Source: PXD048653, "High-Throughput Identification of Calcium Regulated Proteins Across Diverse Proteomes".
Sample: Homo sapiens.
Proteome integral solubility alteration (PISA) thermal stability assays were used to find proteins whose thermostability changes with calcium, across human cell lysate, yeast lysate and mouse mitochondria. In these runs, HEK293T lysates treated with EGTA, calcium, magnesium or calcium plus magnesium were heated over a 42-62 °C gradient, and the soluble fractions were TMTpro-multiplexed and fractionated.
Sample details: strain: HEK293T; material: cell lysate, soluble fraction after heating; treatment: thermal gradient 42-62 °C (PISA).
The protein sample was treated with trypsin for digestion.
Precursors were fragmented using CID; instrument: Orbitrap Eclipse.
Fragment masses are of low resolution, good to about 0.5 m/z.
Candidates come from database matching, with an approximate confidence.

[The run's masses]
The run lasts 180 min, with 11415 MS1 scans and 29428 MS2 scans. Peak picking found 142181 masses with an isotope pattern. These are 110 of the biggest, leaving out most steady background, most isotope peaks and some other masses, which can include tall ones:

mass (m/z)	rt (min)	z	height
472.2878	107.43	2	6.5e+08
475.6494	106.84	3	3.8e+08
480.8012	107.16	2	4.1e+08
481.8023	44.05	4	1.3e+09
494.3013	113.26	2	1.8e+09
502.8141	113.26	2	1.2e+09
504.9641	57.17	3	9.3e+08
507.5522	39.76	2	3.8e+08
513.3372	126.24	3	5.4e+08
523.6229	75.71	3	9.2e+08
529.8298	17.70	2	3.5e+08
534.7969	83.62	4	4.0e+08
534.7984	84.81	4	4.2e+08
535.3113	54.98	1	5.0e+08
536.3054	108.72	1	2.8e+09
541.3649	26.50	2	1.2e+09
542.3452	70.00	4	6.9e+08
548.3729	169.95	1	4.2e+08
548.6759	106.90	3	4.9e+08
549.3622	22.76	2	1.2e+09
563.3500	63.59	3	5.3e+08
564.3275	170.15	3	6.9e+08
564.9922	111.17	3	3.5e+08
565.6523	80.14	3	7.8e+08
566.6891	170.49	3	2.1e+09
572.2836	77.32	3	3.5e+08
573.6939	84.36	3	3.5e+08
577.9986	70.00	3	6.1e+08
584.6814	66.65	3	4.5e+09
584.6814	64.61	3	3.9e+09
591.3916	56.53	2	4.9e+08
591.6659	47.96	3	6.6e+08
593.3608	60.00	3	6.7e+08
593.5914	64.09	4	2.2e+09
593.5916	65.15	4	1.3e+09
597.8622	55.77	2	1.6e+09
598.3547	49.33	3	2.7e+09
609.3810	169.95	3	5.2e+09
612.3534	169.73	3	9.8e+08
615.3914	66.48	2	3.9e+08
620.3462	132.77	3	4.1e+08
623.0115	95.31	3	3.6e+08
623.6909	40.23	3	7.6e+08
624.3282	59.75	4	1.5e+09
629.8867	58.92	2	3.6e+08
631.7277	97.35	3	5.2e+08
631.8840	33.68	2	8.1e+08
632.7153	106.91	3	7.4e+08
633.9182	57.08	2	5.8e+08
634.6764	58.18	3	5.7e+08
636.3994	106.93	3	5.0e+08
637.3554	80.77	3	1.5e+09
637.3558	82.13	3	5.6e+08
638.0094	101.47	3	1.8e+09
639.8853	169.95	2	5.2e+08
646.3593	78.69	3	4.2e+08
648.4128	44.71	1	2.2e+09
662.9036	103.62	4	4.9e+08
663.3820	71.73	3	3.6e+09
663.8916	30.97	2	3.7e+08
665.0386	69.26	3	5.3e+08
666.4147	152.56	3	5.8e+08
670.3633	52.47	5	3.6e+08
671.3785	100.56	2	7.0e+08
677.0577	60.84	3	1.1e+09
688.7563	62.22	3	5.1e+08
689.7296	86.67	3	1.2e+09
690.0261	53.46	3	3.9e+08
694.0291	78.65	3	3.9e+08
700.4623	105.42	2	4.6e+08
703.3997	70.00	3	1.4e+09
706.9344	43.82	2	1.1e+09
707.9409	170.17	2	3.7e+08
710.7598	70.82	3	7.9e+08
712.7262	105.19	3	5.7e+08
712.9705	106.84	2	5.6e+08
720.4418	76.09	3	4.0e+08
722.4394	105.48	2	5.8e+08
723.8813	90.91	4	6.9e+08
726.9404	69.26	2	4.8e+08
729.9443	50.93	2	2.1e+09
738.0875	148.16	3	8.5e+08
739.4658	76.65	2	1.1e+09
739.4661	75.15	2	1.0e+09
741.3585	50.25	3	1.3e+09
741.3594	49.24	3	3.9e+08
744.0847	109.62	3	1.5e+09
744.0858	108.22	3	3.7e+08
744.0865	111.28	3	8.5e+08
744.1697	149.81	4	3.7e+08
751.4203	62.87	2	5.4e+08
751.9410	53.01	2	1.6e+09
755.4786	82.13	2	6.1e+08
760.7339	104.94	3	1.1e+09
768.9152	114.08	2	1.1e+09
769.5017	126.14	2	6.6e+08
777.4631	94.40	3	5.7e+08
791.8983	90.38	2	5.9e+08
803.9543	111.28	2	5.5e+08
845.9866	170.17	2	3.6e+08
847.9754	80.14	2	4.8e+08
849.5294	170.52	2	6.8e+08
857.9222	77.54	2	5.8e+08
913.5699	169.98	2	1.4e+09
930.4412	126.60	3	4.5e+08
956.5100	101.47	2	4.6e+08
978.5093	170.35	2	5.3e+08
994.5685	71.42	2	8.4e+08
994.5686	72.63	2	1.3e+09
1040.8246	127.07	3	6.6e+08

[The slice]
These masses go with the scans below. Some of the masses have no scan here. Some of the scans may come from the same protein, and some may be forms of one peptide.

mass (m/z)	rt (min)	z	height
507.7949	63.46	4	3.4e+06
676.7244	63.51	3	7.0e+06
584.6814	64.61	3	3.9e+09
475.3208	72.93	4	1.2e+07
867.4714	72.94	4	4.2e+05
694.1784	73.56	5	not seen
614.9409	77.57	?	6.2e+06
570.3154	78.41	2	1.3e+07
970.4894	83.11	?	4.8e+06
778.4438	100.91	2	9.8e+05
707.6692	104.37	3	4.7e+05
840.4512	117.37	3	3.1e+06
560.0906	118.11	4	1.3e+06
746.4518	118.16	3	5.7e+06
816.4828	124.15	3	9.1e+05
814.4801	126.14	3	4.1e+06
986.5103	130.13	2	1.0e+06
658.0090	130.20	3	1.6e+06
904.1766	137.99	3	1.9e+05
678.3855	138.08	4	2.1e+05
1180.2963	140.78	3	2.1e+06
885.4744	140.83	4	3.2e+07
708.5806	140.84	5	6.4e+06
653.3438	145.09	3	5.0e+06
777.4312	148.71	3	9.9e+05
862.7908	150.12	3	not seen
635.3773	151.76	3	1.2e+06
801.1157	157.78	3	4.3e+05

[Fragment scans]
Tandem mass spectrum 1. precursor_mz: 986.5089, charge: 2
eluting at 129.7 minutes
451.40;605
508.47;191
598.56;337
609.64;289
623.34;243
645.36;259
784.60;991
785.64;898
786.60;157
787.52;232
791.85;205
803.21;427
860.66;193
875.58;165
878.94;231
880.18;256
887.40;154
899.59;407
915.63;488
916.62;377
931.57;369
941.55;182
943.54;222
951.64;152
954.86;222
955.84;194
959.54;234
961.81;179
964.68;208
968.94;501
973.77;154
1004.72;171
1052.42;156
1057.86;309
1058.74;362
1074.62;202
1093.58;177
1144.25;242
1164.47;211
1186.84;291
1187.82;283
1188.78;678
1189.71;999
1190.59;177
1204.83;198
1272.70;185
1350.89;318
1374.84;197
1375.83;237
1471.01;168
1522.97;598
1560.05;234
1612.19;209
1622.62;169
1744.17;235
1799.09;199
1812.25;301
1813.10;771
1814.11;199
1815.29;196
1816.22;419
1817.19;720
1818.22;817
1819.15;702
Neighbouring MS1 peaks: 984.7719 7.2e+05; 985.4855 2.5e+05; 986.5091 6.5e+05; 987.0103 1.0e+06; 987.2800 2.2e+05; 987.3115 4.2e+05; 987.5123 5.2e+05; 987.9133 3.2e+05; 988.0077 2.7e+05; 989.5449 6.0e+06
Leading candidate: [TMTpro]-GNFYEASDWFK[TMTpro] [0.99]
Source protein: RNA polymerase-associated protein CTR9 homolog (CTR9, Q6PD62)
Assigned peaks: y1 = 451.40 | y2 = 598.56 | b3 = 623.34 | y3 = 784.60 | y4 = 899.59 | b5 = 915.63 | y6 = 1057.86 | y7 = 1186.84 | b8 = 1188.78 | b9 = 1374.84

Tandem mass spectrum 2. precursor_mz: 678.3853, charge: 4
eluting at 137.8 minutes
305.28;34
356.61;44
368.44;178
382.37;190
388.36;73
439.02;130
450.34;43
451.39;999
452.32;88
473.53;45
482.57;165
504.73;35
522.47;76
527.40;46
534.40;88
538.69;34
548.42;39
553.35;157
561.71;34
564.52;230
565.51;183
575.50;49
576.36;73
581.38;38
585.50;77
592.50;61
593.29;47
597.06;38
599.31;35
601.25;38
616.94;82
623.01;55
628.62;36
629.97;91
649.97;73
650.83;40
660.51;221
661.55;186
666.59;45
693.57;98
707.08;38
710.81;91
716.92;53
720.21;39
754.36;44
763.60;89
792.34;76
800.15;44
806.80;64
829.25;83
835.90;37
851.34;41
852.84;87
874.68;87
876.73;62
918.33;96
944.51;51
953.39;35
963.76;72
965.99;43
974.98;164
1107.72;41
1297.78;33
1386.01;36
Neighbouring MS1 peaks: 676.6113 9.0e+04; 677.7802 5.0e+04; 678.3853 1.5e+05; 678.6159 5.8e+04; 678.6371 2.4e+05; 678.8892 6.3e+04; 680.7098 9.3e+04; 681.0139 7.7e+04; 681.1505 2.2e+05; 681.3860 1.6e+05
Leading candidate: [TMTpro]-TM[Oxidation]PILSPGNTQTLTELELK[TMTpro] [0.99]
Source protein: Nuclear pore complex protein Nup85 (NUP85, Q9BW27)
Assigned peaks: b4++ = 382.37 | b5++ = 439.02 | y1 = 451.39 | y1 M+1 = 452.32 | b6++ = 482.57 | b2 = 553.35 | y2 = 564.52 | y7++ = 575.50 | y3 = 693.57 | b4 = 763.60 | b13-H2O++ = 829.25 | y13++ = 874.68 | b5 = 876.73 | y14++ = 918.33 | b6 = 963.76 | y15++ = 974.98

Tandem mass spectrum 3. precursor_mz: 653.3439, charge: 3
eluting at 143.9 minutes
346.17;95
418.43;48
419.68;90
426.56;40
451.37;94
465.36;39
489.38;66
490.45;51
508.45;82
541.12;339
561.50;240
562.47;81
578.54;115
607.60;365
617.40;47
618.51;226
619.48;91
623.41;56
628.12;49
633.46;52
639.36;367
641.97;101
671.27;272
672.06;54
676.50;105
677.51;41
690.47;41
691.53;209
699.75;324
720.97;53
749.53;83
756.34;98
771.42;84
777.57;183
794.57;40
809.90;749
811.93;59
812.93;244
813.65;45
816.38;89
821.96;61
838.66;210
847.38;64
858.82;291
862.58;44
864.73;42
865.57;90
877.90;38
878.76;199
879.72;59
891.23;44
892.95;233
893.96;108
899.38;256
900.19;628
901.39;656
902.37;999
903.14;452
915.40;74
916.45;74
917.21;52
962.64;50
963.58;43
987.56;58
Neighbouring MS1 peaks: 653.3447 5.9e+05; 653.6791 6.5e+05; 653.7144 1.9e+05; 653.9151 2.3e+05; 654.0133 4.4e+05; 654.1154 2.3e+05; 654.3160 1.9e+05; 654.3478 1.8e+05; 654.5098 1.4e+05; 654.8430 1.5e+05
Leading candidate: [TMTpro]-LAEMETFRDILC[Carbamidomethyl]R [0.99]
Source protein: Ceramide transfer protein (CERT1, Q9Y5P4)
Assigned peaks: b1 = 418.43 | b2 = 489.38 | y8++ = 541.12 | y4 = 561.50 | y4 M+1 = 562.47 | b3 = 618.51 | b3 M+1 = 619.48 | b8++ = 641.97 | y10++ = 671.27 | y5 = 676.50 | y5 M+1 = 677.51 | b9++ = 699.75 | b4 = 749.53 | b10++ = 756.34 | b11++ = 812.93 | b5 = 878.76 | b5 M+1 = 879.72 | b12++ = 892.95

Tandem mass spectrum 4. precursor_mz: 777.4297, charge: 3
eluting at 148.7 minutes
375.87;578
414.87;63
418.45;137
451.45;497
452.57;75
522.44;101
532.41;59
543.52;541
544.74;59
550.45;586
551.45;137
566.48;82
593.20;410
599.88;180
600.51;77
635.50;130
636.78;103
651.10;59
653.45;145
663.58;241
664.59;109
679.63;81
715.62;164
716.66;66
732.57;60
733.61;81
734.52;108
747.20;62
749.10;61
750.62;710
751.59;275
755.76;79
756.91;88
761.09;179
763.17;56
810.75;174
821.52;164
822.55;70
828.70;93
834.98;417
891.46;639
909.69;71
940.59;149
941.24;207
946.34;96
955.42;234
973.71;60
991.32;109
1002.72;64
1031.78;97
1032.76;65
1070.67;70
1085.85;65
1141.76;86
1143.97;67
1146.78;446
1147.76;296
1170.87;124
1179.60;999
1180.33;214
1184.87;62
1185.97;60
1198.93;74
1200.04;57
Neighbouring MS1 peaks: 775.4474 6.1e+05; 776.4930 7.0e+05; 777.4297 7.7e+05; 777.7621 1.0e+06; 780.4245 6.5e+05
Leading candidate: [TMTpro]-LNEC[Carbamidomethyl]PLDPGGYFIVK[TMTpro] [0.99]
Source protein: DNA-directed RNA polymerase III subunit RPC2 (POLR3B, Q9NW08)
Assigned peaks: b1 = 418.45 | y1 = 451.45 | y1 M+1 = 452.57 | b2 = 532.41 | y2 = 550.45 | y2 M+1 = 551.45 | y8++ = 593.20 | y3 = 663.58 | y3 M+1 = 664.59 | b10++ = 679.63 | y11++ = 755.76 | b11++ = 761.09 | y4 = 810.75 | b4 = 821.52 | b4 M+1 = 822.55 | b14++ = 940.59 | y5 = 973.71 | b6 = 1031.78 | b6 M+1 = 1032.76 | b7 = 1146.78 | b7 M+1 = 1147.76 | y8 = 1184.87

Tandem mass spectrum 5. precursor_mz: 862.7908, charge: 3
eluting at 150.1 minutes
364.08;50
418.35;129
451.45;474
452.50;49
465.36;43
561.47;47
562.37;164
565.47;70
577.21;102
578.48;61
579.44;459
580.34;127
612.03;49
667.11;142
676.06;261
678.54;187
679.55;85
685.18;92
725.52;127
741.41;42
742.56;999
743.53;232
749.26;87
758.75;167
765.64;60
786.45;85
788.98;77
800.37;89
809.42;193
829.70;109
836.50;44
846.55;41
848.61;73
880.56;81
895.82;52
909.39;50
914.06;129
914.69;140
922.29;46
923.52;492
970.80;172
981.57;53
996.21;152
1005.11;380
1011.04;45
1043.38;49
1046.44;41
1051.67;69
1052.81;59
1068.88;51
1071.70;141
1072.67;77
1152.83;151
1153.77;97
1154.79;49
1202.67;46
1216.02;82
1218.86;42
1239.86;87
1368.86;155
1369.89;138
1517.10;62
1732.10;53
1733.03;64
Leading candidate: [TMTpro]-LFLSDGNTSEFTDIYQK[TMTpro] [0.99]
Source protein: Inhibitor of Bruton tyrosine kinase (IBTK, Q9P2D0)
Assigned peaks: b1 = 418.35 | y1 = 451.45 | y1 M+1 = 452.50 | y2-H2O = 561.47 | y2-NH3 = 562.37 | b2 = 565.47 | b8++ = 577.21 | y2 = 579.44 | y2 M+1 = 580.34 | b10-H2O++ = 676.06 | b3 = 678.54 | b3 M+1 = 679.55 | b10++ = 685.18 | y3-NH3 = 725.52 | y3 = 742.56 | y3 M+1 = 743.53 | b11++ = 758.75 | b4 = 765.64 | b5 = 880.56 | b14-H2O++ = 914.06 | y5 = 970.80 | b7 = 1051.67 | b16++ = 1068.88 | y6 = 1071.70 | y6 M+1 = 1072.67 | b8 = 1152.83 | b8 M+1 = 1153.77 | y7 = 1218.86 | b9 = 1239.86 | b10 = 1368.86 | b10 M+1 = 1369.89 | b13 = 1732.10 | b13 M+1 = 1733.03

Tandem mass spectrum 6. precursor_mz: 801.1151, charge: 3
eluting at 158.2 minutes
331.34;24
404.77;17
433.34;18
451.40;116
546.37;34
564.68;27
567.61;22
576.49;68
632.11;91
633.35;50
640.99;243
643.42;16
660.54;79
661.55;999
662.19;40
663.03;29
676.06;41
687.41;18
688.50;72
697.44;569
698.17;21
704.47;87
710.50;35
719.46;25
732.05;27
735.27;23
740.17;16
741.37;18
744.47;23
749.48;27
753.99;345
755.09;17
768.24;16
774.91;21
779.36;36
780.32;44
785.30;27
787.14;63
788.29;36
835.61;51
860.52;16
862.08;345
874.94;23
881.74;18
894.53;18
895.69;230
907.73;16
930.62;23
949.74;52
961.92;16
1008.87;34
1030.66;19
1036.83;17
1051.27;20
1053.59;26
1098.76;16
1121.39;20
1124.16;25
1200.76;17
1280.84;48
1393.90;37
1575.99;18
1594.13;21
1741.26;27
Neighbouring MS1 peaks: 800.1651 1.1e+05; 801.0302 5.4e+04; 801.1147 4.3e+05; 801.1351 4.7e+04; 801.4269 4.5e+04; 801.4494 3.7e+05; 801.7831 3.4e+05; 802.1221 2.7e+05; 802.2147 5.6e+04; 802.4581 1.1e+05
Leading candidate: [TMTpro]-QLSAMNSDELISFPLK[TMTpro] [0.99]
Source protein: ATPase MORC2 (MORC2, Q9Y6X9)
Assigned peaks: y3++ = 331.34 | y1 = 451.40 | b2 = 546.37 | y2 = 564.68 | b8-H2O++ = 567.61 | b8++ = 576.49 | b9-H2O++ = 632.11 | b9++ = 640.99 | y3 = 661.55 | b10-H2O++ = 688.50 | b10++ = 697.44 | b4 = 704.47 | b11++ = 753.99 | b5 = 835.61 | b13-H2O++ = 862.08 | y5 = 895.69 | b6 = 949.74 | y6 = 1008.87 | b9 = 1280.84 | b10 = 1393.90

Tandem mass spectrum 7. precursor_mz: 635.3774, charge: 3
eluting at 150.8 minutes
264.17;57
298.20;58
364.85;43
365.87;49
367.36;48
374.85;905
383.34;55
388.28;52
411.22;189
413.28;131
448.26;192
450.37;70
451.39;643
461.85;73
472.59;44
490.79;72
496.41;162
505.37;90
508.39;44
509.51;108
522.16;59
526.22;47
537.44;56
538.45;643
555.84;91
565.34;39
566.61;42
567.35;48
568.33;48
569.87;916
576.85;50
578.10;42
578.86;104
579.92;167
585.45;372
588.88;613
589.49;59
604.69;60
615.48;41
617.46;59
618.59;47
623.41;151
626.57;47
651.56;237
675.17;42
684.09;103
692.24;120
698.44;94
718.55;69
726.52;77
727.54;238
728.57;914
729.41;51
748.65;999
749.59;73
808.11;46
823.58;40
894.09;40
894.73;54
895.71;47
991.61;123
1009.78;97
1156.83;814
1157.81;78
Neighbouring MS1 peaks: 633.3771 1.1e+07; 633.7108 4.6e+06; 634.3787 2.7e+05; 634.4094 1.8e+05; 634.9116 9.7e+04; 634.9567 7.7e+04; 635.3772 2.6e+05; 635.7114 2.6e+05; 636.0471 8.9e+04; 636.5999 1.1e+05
Leading candidate: [TMTpro]-YFLPPSFPISK[TMTpro] [0.99]
Source protein: ATPase MORC2 (MORC2, Q9Y6X9)
Assigned peaks: y4++ = 374.85 | y5++ = 448.26 | y1 = 451.39 | b5++ = 461.85 | b6-H2O++ = 496.41 | b6++ = 505.37 | y2 = 538.45 | b7-H2O++ = 569.87 | b7++ = 578.86 | y8-H2O++ = 579.92 | y8++ = 588.88 | b2 = 615.48 | y3 = 651.56 | b9++ = 684.09 | b10++ = 727.54 | b3 = 728.57 | b3 M+1 = 729.41 | y4 = 748.65 | y4 M+1 = 749.59 | b6-H2O = 991.61 | b6 = 1009.78 | b7 = 1156.83 | b7 M+1 = 1157.81

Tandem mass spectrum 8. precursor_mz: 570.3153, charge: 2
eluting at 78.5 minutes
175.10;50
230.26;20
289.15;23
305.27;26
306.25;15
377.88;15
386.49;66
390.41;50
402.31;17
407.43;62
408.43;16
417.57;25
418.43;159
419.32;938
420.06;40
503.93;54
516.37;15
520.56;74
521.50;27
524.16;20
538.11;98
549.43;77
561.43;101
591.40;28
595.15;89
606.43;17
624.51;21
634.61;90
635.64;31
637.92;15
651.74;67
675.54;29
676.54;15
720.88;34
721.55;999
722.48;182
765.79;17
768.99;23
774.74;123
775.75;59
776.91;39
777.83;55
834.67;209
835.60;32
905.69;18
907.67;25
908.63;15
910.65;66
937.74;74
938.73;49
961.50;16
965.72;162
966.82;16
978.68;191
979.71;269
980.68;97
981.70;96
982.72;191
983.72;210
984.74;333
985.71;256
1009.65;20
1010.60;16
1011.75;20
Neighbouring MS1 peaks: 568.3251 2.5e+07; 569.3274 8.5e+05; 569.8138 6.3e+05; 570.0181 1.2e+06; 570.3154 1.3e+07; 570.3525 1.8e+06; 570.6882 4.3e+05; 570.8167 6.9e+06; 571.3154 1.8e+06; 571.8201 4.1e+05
Leading candidate: [TMTpro]-IMGDLMR [0.95]
Source protein: Nuclear pore complex protein Nup85 (NUP85, Q9BW27)
Assigned peaks: a1 = 390.41 | b1 = 418.43 | y3 = 419.32 | y4-H2O = 516.37 | b2 = 549.43 | p-H2O++ = 561.43 | y5 = 591.40 | b4 = 721.55 | y6 = 722.48 | b5 = 834.67 | b5 M+1 = 835.60 | a6 = 937.74 | b6 = 965.72 | b6 M+1 = 966.82

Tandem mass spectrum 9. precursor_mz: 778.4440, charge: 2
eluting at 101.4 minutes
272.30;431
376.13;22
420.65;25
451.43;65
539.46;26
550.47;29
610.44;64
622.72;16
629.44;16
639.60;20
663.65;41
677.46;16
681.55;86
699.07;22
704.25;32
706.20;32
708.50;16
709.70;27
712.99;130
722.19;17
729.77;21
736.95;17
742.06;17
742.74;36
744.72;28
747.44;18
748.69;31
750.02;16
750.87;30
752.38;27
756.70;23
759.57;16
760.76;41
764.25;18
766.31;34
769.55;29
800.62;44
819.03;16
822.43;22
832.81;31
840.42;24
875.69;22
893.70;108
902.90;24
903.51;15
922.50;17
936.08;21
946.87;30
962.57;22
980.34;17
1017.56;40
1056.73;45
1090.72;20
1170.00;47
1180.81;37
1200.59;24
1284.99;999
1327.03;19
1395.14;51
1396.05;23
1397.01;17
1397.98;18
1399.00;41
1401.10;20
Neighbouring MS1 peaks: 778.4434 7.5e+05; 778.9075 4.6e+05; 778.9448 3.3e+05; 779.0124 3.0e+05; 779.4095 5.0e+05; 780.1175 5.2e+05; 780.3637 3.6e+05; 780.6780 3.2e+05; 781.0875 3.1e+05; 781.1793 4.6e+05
Leading candidate: [TMTpro]-AYAAVLYIDPR [0.99]
Source protein: ATPase MORC2 (MORC2, Q9Y6X9)
Assigned peaks: y2 = 272.30 | b2 = 539.46 | b3 = 610.44 | b4 = 681.55 | p-H2O++ = 769.55 | b6 = 893.70 | y8 = 946.87 | b7 = 1056.73 | b8 = 1170.00 | y10 = 1180.81 | b9 = 1284.99

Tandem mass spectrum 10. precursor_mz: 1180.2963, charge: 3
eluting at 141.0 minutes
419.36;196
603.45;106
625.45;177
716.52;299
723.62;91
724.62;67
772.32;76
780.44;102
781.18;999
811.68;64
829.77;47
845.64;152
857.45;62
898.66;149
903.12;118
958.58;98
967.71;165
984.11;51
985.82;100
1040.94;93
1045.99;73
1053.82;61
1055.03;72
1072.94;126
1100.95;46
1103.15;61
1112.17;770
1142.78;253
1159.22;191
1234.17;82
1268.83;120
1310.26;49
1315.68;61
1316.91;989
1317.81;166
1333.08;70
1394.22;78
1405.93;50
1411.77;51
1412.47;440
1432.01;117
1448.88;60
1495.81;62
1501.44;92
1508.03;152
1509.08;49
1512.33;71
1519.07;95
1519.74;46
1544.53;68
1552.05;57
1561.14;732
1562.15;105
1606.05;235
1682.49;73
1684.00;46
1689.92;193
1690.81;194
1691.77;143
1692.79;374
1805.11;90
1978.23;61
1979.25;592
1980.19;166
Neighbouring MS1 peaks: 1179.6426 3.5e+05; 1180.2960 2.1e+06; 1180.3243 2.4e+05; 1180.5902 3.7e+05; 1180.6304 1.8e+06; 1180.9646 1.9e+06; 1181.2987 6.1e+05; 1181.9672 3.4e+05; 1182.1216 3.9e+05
Leading candidate: [TMTpro]-NPSLPSK[TMTpro]LDPFESSDPFSSSSVSSK[TMTpro] [0.99]
Source protein: Epidermal growth factor receptor substrate 15-like 1 (EPS15L1, Q9UBC2)
Assigned peaks: b1 = 419.36 | b3 = 603.45 | y3 = 625.45 | b4 = 716.52 | b8++ = 723.62 | b9++ = 781.18 | y5 = 811.68 | b10++ = 829.77 | y6 = 898.66 | b11++ = 903.12 | b12++ or y7-H2O = 967.71 | y7 = 985.82 | b14-H2O++ = 1045.99 | b14++ = 1055.03 | y8 = 1072.94 | b15++ = 1112.17 | b17++ = 1234.17 | b18-H2O++ = 1268.83 | y10 = 1316.91 | y10 M+1 = 1317.81 | b7 = 1333.08 | y21++ = 1412.47 | y11 = 1432.01 | b22-H2O++ = 1448.88 | b23++ = 1501.44 | y23++ = 1512.33 | y12 = 1519.07 | y24-H2O++ = 1552.05 | b9 or y24++ = 1561.14 | y13 = 1606.05 | b11 = 1805.11 | y16 = 1979.25 | y16 M+1 = 1980.19

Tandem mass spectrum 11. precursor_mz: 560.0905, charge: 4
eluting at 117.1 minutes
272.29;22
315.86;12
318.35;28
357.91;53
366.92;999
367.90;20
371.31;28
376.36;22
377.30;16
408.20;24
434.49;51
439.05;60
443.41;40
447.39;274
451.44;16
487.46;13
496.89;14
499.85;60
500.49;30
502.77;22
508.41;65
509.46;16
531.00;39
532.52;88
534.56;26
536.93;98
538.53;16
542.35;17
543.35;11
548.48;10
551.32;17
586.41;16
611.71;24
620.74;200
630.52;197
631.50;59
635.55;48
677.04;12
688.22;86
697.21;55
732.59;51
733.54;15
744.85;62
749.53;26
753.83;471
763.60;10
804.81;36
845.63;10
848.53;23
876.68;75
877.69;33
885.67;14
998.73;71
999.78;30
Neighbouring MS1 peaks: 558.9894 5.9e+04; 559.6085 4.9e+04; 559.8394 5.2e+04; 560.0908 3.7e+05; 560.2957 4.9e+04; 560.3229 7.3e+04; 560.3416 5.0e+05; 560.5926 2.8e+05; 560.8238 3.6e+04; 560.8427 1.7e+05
Leading candidate: [TMTpro]-EPVPSALPPSLIPPSK[TMTpro] [0.99]
Source protein: Epidermal growth factor receptor substrate 15-like 1 (EPS15L1, Q9UBC2)
Assigned peaks: y3++ = 318.35 | y4++ = 366.92 | y9++ = 620.74 | b3 = 630.52 | y3 = 635.55 | b11-H2O++ = 688.22 | b11++ = 697.21 | y4 = 732.59 | y4 M+1 = 733.54 | b12++ = 753.83 | y13++ = 804.81 | b7 = 998.73 | b7 M+1 = 999.78

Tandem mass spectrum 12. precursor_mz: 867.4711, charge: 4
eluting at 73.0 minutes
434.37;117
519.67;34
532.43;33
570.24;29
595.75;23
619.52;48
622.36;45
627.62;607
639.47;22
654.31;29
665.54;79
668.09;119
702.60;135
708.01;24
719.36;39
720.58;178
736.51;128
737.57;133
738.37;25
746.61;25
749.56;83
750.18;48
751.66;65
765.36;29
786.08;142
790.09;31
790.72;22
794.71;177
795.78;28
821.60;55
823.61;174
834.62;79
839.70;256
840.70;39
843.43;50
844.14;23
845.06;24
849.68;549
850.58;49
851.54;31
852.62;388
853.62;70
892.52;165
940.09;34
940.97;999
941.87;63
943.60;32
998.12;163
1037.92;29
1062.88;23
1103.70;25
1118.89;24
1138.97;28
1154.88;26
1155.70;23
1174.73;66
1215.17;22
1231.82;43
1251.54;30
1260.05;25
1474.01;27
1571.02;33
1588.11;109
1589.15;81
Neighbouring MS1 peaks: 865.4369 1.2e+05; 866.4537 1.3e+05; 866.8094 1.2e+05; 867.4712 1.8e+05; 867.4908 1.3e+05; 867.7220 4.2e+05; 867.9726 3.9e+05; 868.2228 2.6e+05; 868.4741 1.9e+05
Leading candidate: [TMTpro]-EPGYTPPGAGNQNPPGMYPVTGPK[TMTpro]K[TMTpro] [0.99]
Source protein: Lipoma-preferred partner (LPP, Q93052)
Assigned peaks: b1 = 434.37 | y4++ = 519.67 | y6++ = 619.52 | y12+++ = 627.62 | y7++ = 668.09 | b12++ = 737.57 | y8++ = 749.56 | b4 = 751.66 | b13++ = 794.71 | b5 = 852.62 | b5 M+1 = 853.62 | y11++ = 892.52 | y12++ = 940.97 | y4 = 1037.92 | b8 = 1103.70 | y15++ = 1118.89 | y5 = 1138.97 | b9 = 1174.73 | b10 = 1231.82 | y19++ = 1260.05 | b12 = 1474.01 | b13 = 1588.11 | b13 M+1 = 1589.15

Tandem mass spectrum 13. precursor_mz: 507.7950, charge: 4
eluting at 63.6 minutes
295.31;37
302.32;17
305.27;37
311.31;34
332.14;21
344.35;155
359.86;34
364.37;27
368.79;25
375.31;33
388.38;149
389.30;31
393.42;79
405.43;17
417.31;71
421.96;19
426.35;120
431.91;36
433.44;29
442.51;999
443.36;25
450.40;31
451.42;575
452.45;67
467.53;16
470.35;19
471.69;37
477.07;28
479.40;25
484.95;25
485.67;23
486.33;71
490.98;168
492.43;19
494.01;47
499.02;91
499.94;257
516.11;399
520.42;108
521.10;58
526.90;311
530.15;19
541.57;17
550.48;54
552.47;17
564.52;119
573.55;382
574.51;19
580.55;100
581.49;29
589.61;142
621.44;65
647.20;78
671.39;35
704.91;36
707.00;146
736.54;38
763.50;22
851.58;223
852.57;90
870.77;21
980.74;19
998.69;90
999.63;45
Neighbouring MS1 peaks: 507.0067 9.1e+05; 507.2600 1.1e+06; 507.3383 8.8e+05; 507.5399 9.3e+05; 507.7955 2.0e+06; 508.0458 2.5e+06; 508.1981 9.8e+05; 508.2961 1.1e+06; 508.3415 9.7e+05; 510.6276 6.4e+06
Leading candidate: [TMTpro]-GSATDDFFK[TMTpro]K[TMTpro] [0.99]
Source protein: Epidermal growth factor receptor substrate 15-like 1 (EPS15L1, Q9UBC2)
Assigned peaks: b5++ = 368.79 | b6-H2O++ = 417.31 | b6++ = 426.35 | y1-H2O = 433.44 | y2++ = 442.51 | y1 = 451.42 | y1 M+1 = 452.45 | b7-H2O++ = 490.98 | b7++ = 499.94 | y3++ = 516.11 | b3 = 520.42 | b8-H2O++ = 564.52 | b8++ = 573.55 | y4++ = 589.61 | b4 = 621.44 | y5++ = 647.20 | b5 = 736.54 | b6 = 851.58 | b6 M+1 = 852.57 | b7 = 998.69 | b7 M+1 = 999.63

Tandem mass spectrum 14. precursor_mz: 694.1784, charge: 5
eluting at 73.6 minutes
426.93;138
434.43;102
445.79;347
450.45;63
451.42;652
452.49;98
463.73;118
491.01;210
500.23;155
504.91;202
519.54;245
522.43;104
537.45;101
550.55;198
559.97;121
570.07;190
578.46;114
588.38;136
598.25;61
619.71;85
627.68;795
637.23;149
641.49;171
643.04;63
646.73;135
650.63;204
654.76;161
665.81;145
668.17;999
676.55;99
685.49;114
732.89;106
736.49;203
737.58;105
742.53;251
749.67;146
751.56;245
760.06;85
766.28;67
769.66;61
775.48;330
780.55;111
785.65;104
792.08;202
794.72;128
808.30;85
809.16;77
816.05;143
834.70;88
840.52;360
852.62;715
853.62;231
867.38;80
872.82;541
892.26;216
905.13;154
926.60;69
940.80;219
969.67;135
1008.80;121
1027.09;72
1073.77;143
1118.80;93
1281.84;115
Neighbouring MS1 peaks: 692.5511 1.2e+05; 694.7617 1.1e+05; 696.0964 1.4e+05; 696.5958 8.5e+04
Same neutral mass as scan 12, at another charge. Recurring here: that scan's b13++, y4++, y6++, y7++, y8++, y12++, y12+++ and y15++.
Leading candidate: [TMTpro]-EPGYTPPGAGNQNPPGMYPVTGPK[TMTpro]K[TMTpro] [0.99]
Source protein: Lipoma-preferred partner (LPP, Q93052)
Assigned peaks: b1 or y1-NH3 = 434.43 | y1 = 451.42 | y1 M+1 = 452.49 | y3++ = 491.01 | y4++ = 519.54 | y5++ = 570.07 | b3 = 588.38 | y6++ = 619.71 | y12+++ = 627.68 | y13+++ = 665.81 | y7++ = 668.17 | y8++ = 749.67 | b4 = 751.56 | b13-H2O++ = 785.65 | b13++ = 794.72 | y19+++ = 840.52 | b5 = 852.62 | b5 M+1 = 853.62 | y20+++ = 872.82 | y12++ = 940.80 | y15++ = 1118.80

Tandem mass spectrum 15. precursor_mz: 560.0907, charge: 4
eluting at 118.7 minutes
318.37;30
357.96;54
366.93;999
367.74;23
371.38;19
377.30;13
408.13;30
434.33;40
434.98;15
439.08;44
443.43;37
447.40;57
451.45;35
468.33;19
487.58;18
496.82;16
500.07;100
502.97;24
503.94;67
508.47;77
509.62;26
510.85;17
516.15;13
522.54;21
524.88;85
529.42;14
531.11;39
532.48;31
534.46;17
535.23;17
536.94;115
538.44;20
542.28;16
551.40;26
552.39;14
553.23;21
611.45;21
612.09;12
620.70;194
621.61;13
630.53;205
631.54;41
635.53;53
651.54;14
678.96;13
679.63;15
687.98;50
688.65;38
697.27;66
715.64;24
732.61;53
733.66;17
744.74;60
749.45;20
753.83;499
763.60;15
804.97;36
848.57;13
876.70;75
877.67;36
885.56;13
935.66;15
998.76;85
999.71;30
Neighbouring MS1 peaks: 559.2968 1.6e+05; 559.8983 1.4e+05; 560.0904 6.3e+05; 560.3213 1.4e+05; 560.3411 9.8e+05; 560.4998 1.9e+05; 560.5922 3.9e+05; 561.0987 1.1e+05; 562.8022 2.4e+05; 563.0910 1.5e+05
Same precursor as scan 11, but 2 min later. The peaks in common include that scan's b3, b7, b12++, y3, y4, y4++ and y9++.
Leading candidate: [TMTpro]-EPVPSALPPSLIPPSK[TMTpro] [0.99]
Source protein: Epidermal growth factor receptor substrate 15-like 1 (EPS15L1, Q9UBC2)
Assigned peaks: y4++ = 366.93 | b1 = 434.33 | y1 = 451.45 | b7++ = 500.07 | y2 = 538.44 | y9++ = 620.70 | b3 = 630.53 | y3 = 635.53 | y4 = 732.61 | y4 M+1 = 733.66 | b12++ = 753.83 | b7 = 998.76 | b7 M+1 = 999.71

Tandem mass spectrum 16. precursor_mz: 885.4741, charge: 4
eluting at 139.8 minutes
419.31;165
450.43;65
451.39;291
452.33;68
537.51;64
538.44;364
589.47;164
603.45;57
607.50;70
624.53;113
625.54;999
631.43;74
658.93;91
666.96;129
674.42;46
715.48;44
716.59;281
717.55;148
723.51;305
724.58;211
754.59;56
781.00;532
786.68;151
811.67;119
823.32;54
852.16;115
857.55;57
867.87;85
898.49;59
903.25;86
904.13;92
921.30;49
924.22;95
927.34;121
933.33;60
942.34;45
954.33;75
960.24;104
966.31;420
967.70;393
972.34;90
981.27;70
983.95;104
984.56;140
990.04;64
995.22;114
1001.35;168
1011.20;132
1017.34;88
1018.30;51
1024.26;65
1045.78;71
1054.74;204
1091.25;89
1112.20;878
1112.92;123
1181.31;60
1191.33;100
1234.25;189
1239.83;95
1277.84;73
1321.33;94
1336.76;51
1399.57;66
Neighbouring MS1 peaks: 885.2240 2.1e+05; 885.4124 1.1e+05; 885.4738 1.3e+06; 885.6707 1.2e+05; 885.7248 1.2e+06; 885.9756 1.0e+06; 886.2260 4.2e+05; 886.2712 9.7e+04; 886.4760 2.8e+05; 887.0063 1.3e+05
Same neutral mass as scan 10, at another charge. Shared peaks include that scan's b8++, b9++, b11++, b15++, b17++, y3, y5 and y6.
Leading candidate: [TMTpro]-NPSLPSK[TMTpro]LDPFESSDPFSSSSVSSK[TMTpro] [0.99]
Source protein: Epidermal growth factor receptor substrate 15-like 1 (EPS15L1, Q9UBC2)
Assigned peaks: b1 = 419.31 | y1 = 451.39 | y1 M+1 = 452.33 | y2 = 538.44 | b3 = 603.45 | y3-H2O = 607.50 | y3 = 625.54 | y10++ = 658.93 | b7++ = 666.96 | b4 or y11++ = 716.59 | b8++ = 723.51 | y4 = 724.58 | b9++ = 781.00 | y5 = 811.67 | y14++ = 867.87 | y6 = 898.49 | b11++ = 903.25 | b12++ = 967.70 | y16-H2O++ = 981.27 | y16++ = 990.04 | b13++ = 1011.20 | b14-H2O++ = 1045.78 | b14++ or y8-H2O = 1054.74 | b15++ = 1112.20 | b17++ = 1234.25 | b18++ = 1277.84 | b19++ = 1321.33

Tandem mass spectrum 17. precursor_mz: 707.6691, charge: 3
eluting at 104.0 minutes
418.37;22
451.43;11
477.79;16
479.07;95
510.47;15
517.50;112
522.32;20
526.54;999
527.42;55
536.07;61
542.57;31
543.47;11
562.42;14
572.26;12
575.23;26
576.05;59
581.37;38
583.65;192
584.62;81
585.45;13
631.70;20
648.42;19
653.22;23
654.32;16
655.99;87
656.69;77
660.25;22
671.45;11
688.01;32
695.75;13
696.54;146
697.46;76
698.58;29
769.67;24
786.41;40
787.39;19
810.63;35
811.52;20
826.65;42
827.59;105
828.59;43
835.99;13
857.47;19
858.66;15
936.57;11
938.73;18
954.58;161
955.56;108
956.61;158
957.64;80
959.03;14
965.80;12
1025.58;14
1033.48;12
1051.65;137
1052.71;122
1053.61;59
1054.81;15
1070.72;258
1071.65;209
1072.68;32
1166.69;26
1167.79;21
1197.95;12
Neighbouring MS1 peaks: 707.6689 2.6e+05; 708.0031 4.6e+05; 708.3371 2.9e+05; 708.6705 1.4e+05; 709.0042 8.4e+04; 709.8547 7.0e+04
Leading candidate: [TMTpro]-LYDMENPPADEYFGR [0.99]
Source protein: Lipoma-preferred partner (LPP, Q93052)
Assigned peaks: b1 = 418.37 | b5++ = 479.07 | y9-H2O++ = 517.50 | y9++ = 526.54 | b2 = 581.37 | y10++ = 583.65 | b3 = 696.54 | b3 M+1 = 697.46 | y6 = 786.41 | y6 M+1 = 787.39 | b4 = 827.59 | b4 M+1 = 828.59 | y7 = 857.47 | y8 = 954.58 | y8 M+1 = 955.56 | b5 = 956.61 | b5 M+1 = 957.64 | y9 = 1051.65 | b6 = 1070.72 | b6 M+1 = 1071.65

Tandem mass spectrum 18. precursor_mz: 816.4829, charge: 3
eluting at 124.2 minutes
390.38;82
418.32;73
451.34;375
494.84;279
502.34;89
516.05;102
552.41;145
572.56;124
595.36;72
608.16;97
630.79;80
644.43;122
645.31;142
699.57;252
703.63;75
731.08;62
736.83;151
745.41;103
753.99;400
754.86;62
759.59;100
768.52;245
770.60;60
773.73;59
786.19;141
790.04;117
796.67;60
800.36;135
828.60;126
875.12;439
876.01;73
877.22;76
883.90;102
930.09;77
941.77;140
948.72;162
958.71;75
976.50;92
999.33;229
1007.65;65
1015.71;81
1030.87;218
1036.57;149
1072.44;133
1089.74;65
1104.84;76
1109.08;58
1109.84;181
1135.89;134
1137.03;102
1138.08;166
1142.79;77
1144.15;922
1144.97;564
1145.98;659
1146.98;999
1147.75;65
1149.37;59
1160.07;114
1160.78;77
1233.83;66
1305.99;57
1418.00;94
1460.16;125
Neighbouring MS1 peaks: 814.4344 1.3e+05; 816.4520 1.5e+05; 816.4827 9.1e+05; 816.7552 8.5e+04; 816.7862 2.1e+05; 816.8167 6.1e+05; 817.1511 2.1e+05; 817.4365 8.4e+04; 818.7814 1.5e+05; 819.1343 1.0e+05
Leading candidate: [TMTpro]-INLNSEEEALFK[TMTpro]K[TMTpro] [0.99]
Source protein: L-lactate dehydrogenase C chain (LDHC, P07864)
Assigned peaks: a1 = 390.38 | b1 = 418.32 | y1 = 451.34 | y3++ = 516.05 | y4++ = 572.56 | y5++ = 608.16 | b3 = 645.31 | y7++ = 736.83 | b4 = 759.59 | b5-H2O = 828.60 | y2 = 883.90 | b12++ = 999.33 | y12++ = 1015.71 | y3 = 1030.87 | b7 = 1104.84 | y4 = 1144.15 | y4 M+1 = 1144.97 | b8 = 1233.83 | b10 = 1418.00

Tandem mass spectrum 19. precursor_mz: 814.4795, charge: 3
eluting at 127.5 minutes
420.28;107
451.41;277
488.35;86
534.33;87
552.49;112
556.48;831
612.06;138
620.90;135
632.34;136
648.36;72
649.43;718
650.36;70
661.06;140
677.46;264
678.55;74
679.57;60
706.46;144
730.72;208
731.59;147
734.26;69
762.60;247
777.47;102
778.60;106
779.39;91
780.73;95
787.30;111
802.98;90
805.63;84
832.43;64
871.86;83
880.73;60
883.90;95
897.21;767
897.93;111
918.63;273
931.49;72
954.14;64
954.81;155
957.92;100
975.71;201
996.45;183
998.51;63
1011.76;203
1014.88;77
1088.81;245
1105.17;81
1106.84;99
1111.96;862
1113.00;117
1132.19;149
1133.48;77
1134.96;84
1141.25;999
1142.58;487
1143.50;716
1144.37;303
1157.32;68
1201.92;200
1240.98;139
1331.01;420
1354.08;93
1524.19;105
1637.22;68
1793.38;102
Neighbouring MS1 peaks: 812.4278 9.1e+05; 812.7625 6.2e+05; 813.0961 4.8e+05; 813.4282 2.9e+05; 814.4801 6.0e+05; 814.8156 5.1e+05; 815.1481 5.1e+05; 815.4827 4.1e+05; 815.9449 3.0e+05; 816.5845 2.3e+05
Leading candidate: [TMTpro]-DNN[Deamidated]GVIGLLEPMK[TMTpro]K[TMTpro] [0.98]
Source protein: Regulator of chromosome condensation (RCC1, P18754)
Assigned peaks: b1 = 420.28 | y1 = 451.41 | b7++ = 488.35 | b2 = 534.33 | y4++ = 556.48 | b3-NH3 = 632.34 | b3 = 649.43 | b3 M+1 = 650.36 | b4 = 706.46 | y7++ = 734.26 | y8++ = 762.60 | b5 = 805.63 | y2 = 883.90 | y11++ = 897.21 | b6 = 918.63 | y12++ = 954.81 | b7 = 975.71 | b13++ = 996.45 | y13++ = 1011.76 | y3 = 1014.88 | b8 = 1088.81 | y4 = 1111.96 | y4 M+1 = 1113.00 | b9 = 1201.92 | y5 = 1240.98 | b10 = 1331.01 | y6 = 1354.08 | y8 = 1524.19 | y9 = 1637.22 | y11 = 1793.38

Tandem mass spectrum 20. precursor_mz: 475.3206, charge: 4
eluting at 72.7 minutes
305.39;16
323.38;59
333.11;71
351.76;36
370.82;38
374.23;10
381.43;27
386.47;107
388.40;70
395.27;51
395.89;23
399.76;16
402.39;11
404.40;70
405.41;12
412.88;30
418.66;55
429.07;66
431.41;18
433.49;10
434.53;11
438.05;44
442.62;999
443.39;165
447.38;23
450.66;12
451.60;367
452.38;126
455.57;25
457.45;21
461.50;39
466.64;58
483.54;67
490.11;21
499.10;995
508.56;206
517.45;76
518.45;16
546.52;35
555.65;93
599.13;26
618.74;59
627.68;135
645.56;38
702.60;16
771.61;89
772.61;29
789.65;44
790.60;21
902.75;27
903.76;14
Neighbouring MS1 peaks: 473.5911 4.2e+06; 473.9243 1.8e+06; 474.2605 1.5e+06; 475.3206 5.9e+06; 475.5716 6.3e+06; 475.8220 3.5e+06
Leading candidate: [TMTpro]-LVQGSILK[TMTpro]K[TMTpro] [0.99]
Source protein: Proliferating cell nuclear antigen (PCNA, P12004)
Assigned peaks: b5-H2O++ = 386.47 | y2++ = 442.62 | y1 = 451.60 | y3++ = 499.10 | b7++ = 508.56 | b2 = 517.45 | b2 M+1 = 518.45 | y4++ = 555.65 | y5++ = 599.13 | y6++ or b3-H2O = 627.68 | b3 = 645.56 | b4 = 702.60 | b5-H2O = 771.61 | b5-H2O M+1 = 772.61 | b5 = 789.65 | b5 M+1 = 790.60 | b6 = 902.75 | b6 M+1 = 903.76

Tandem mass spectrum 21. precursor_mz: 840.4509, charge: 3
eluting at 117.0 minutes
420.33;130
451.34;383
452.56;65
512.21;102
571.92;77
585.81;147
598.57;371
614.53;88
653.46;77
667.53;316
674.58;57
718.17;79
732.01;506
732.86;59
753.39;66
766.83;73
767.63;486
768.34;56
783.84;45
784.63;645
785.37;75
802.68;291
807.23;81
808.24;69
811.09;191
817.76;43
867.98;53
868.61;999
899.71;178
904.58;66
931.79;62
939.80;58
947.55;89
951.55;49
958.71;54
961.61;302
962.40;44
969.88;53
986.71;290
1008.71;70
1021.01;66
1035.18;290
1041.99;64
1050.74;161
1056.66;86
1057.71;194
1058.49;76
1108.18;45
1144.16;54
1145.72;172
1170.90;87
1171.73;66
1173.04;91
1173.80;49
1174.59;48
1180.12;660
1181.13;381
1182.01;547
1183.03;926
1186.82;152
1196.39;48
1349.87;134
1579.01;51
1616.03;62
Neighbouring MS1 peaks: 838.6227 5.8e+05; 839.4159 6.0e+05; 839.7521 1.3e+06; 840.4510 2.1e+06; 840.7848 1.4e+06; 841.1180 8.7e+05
Relative to scan 1, the neutral mass is about 547.33 Da heavier. Shared peaks include that scan's y1, y2, y3, y4, y6 and y7. Shifted by that mass: scan 1's b3 to 1170.90 (b5 here).
Leading candidate: [TMTpro]-DK[TMTpro]GNFYEASDWFK[TMTpro] [0.99]
Source protein: RNA polymerase-associated protein CTR9 homolog (CTR9, Q6PD62)
Assigned peaks: b1 = 420.33 | y1 = 451.34 | y2 = 598.57 | b6++ = 667.53 | b7++ = 732.01 | b8++ = 767.63 | y3 = 784.63 | b9++ = 811.09 | b10++ = 868.61 | y4 = 899.71 | b11++ = 961.61 | y5 = 986.71 | b12++ = 1035.18 | y12++ = 1050.74 | y6 = 1057.71 | b5 = 1170.90 | b5 M+1 = 1171.73 | y7 = 1186.82 | y8 = 1349.87

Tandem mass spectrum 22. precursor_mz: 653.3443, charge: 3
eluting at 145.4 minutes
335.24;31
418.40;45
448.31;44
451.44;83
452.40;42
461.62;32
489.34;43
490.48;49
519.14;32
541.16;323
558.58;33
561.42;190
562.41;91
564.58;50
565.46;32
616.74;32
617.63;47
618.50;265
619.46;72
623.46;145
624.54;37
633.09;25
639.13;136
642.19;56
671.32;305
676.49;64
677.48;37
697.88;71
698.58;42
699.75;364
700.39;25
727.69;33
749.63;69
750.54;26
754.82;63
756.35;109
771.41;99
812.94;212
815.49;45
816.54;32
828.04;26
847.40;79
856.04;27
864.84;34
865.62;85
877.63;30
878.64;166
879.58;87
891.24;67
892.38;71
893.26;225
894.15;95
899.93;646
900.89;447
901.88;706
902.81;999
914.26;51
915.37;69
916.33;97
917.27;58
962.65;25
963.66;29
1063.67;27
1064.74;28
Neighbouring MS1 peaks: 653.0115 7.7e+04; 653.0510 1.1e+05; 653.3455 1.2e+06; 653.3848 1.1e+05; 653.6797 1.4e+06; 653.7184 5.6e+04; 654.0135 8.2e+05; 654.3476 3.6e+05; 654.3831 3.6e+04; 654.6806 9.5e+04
The same precursor as scan 3, but 2 min later. Shared peaks include scan 3's b4, b5, b9++, b10++, y4, y5, y8++ and y10++.
Leading candidate: [TMTpro]-LAEMETFRDILC[Carbamidomethyl]R [0.99]
Source protein: Ceramide transfer protein (CERT1, Q9Y5P4)
Assigned peaks: y2 = 335.24 | b1 = 418.40 | y3 = 448.31 | b2 = 489.34 | y8++ = 541.16 | y4 = 561.42 | y4 M+1 = 562.41 | b3 = 618.50 | b3 M+1 = 619.46 | y10++ = 671.32 | y5 = 676.49 | b9++ = 699.75 | b4 = 749.63 | b4 M+1 = 750.54 | b10++ = 756.35 | b5 = 878.64 | b5 M+1 = 879.58

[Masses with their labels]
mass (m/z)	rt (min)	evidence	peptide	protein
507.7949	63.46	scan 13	[TMTpro]-GSATDDFFK[TMTpro]K[TMTpro]	EPS15L1
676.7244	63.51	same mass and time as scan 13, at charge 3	[TMTpro]-GSATDDFFK[TMTpro]K[TMTpro]	EPS15L1
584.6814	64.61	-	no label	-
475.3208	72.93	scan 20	[TMTpro]-LVQGSILK[TMTpro]K[TMTpro]	PCNA
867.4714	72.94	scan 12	[TMTpro]-EPGYTPPGAGNQNPPGMYPVTGPK[TMTpro]K[TMTpro]	LPP
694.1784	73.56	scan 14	[TMTpro]-EPGYTPPGAGNQNPPGMYPVTGPK[TMTpro]K[TMTpro]	LPP
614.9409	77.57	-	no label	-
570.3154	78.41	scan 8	[TMTpro]-IMGDLMR	NUP85
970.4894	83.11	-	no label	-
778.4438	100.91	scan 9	[TMTpro]-AYAAVLYIDPR	MORC2
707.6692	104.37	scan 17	[TMTpro]-LYDMENPPADEYFGR	LPP
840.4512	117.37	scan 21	[TMTpro]-DK[TMTpro]GNFYEASDWFK[TMTpro]	CTR9
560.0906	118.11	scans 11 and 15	[TMTpro]-EPVPSALPPSLIPPSK[TMTpro]	EPS15L1
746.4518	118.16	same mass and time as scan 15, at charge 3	[TMTpro]-EPVPSALPPSLIPPSK[TMTpro]	EPS15L1
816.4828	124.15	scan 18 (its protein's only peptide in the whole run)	[TMTpro]-INLNSEEEALFK[TMTpro]K[TMTpro]	LDHC (rests on one peptide)
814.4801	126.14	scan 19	[TMTpro]-DNN[Deamidated]GVIGLLEPMK[TMTpro]K[TMTpro]	RCC1
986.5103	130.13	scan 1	[TMTpro]-GNFYEASDWFK[TMTpro]	CTR9
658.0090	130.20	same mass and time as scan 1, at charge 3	[TMTpro]-GNFYEASDWFK[TMTpro]	CTR9
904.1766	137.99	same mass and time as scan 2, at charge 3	[TMTpro]-TM[Oxidation]PILSPGNTQTLTELELK[TMTpro]	NUP85
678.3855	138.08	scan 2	[TMTpro]-TM[Oxidation]PILSPGNTQTLTELELK[TMTpro]	NUP85
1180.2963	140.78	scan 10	[TMTpro]-NPSLPSK[TMTpro]LDPFESSDPFSSSSVSSK[TMTpro]	EPS15L1
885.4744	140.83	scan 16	[TMTpro]-NPSLPSK[TMTpro]LDPFESSDPFSSSSVSSK[TMTpro]	EPS15L1
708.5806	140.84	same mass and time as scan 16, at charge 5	[TMTpro]-NPSLPSK[TMTpro]LDPFESSDPFSSSSVSSK[TMTpro]	EPS15L1
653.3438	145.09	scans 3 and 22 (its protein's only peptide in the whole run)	[TMTpro]-LAEMETFRDILC[Carbamidomethyl]R	CERT1 (rests on one peptide)
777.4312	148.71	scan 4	[TMTpro]-LNEC[Carbamidomethyl]PLDPGGYFIVK[TMTpro]	POLR3B
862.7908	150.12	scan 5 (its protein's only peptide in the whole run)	[TMTpro]-LFLSDGNTSEFTDIYQK[TMTpro]	IBTK (rests on one peptide)
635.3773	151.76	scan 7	[TMTpro]-YFLPPSFPISK[TMTpro]	MORC2
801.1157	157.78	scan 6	[TMTpro]-QLSAMNSDELISFPLK[TMTpro]	MORC2

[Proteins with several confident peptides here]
- Scans 1 and 21: 2 peptides of RNA polymerase-associated protein CTR9 homolog (CTR9, Q6PD62). These scans cover residues 543-555 of its 1173 residues.
- Scans 2 and 8: 2 peptides of Nuclear pore complex protein Nup85 (NUP85, Q9BW27). These scans cover residues 232-257 of its 656 residues.
- Scans 6, 7 and 9: 3 peptides of ATPase MORC2 (MORC2, Q9Y6X9). These scans cover residues 242-252, 921-931 and 933-948 of its 1032 residues.
- Scans 10, 11, 13, 15 and 16: 3 peptides of Epidermal growth factor receptor substrate 15-like 1 (EPS15L1, Q9UBC2). These scans cover residues 198-213, 671-680 and 695-719 of its 864 residues.
- Scans 12, 14 and 17: 2 peptides of Lipoma-preferred partner (LPP, Q93052). These scans cover residues 329-353 and 401-415 of its 612 residues.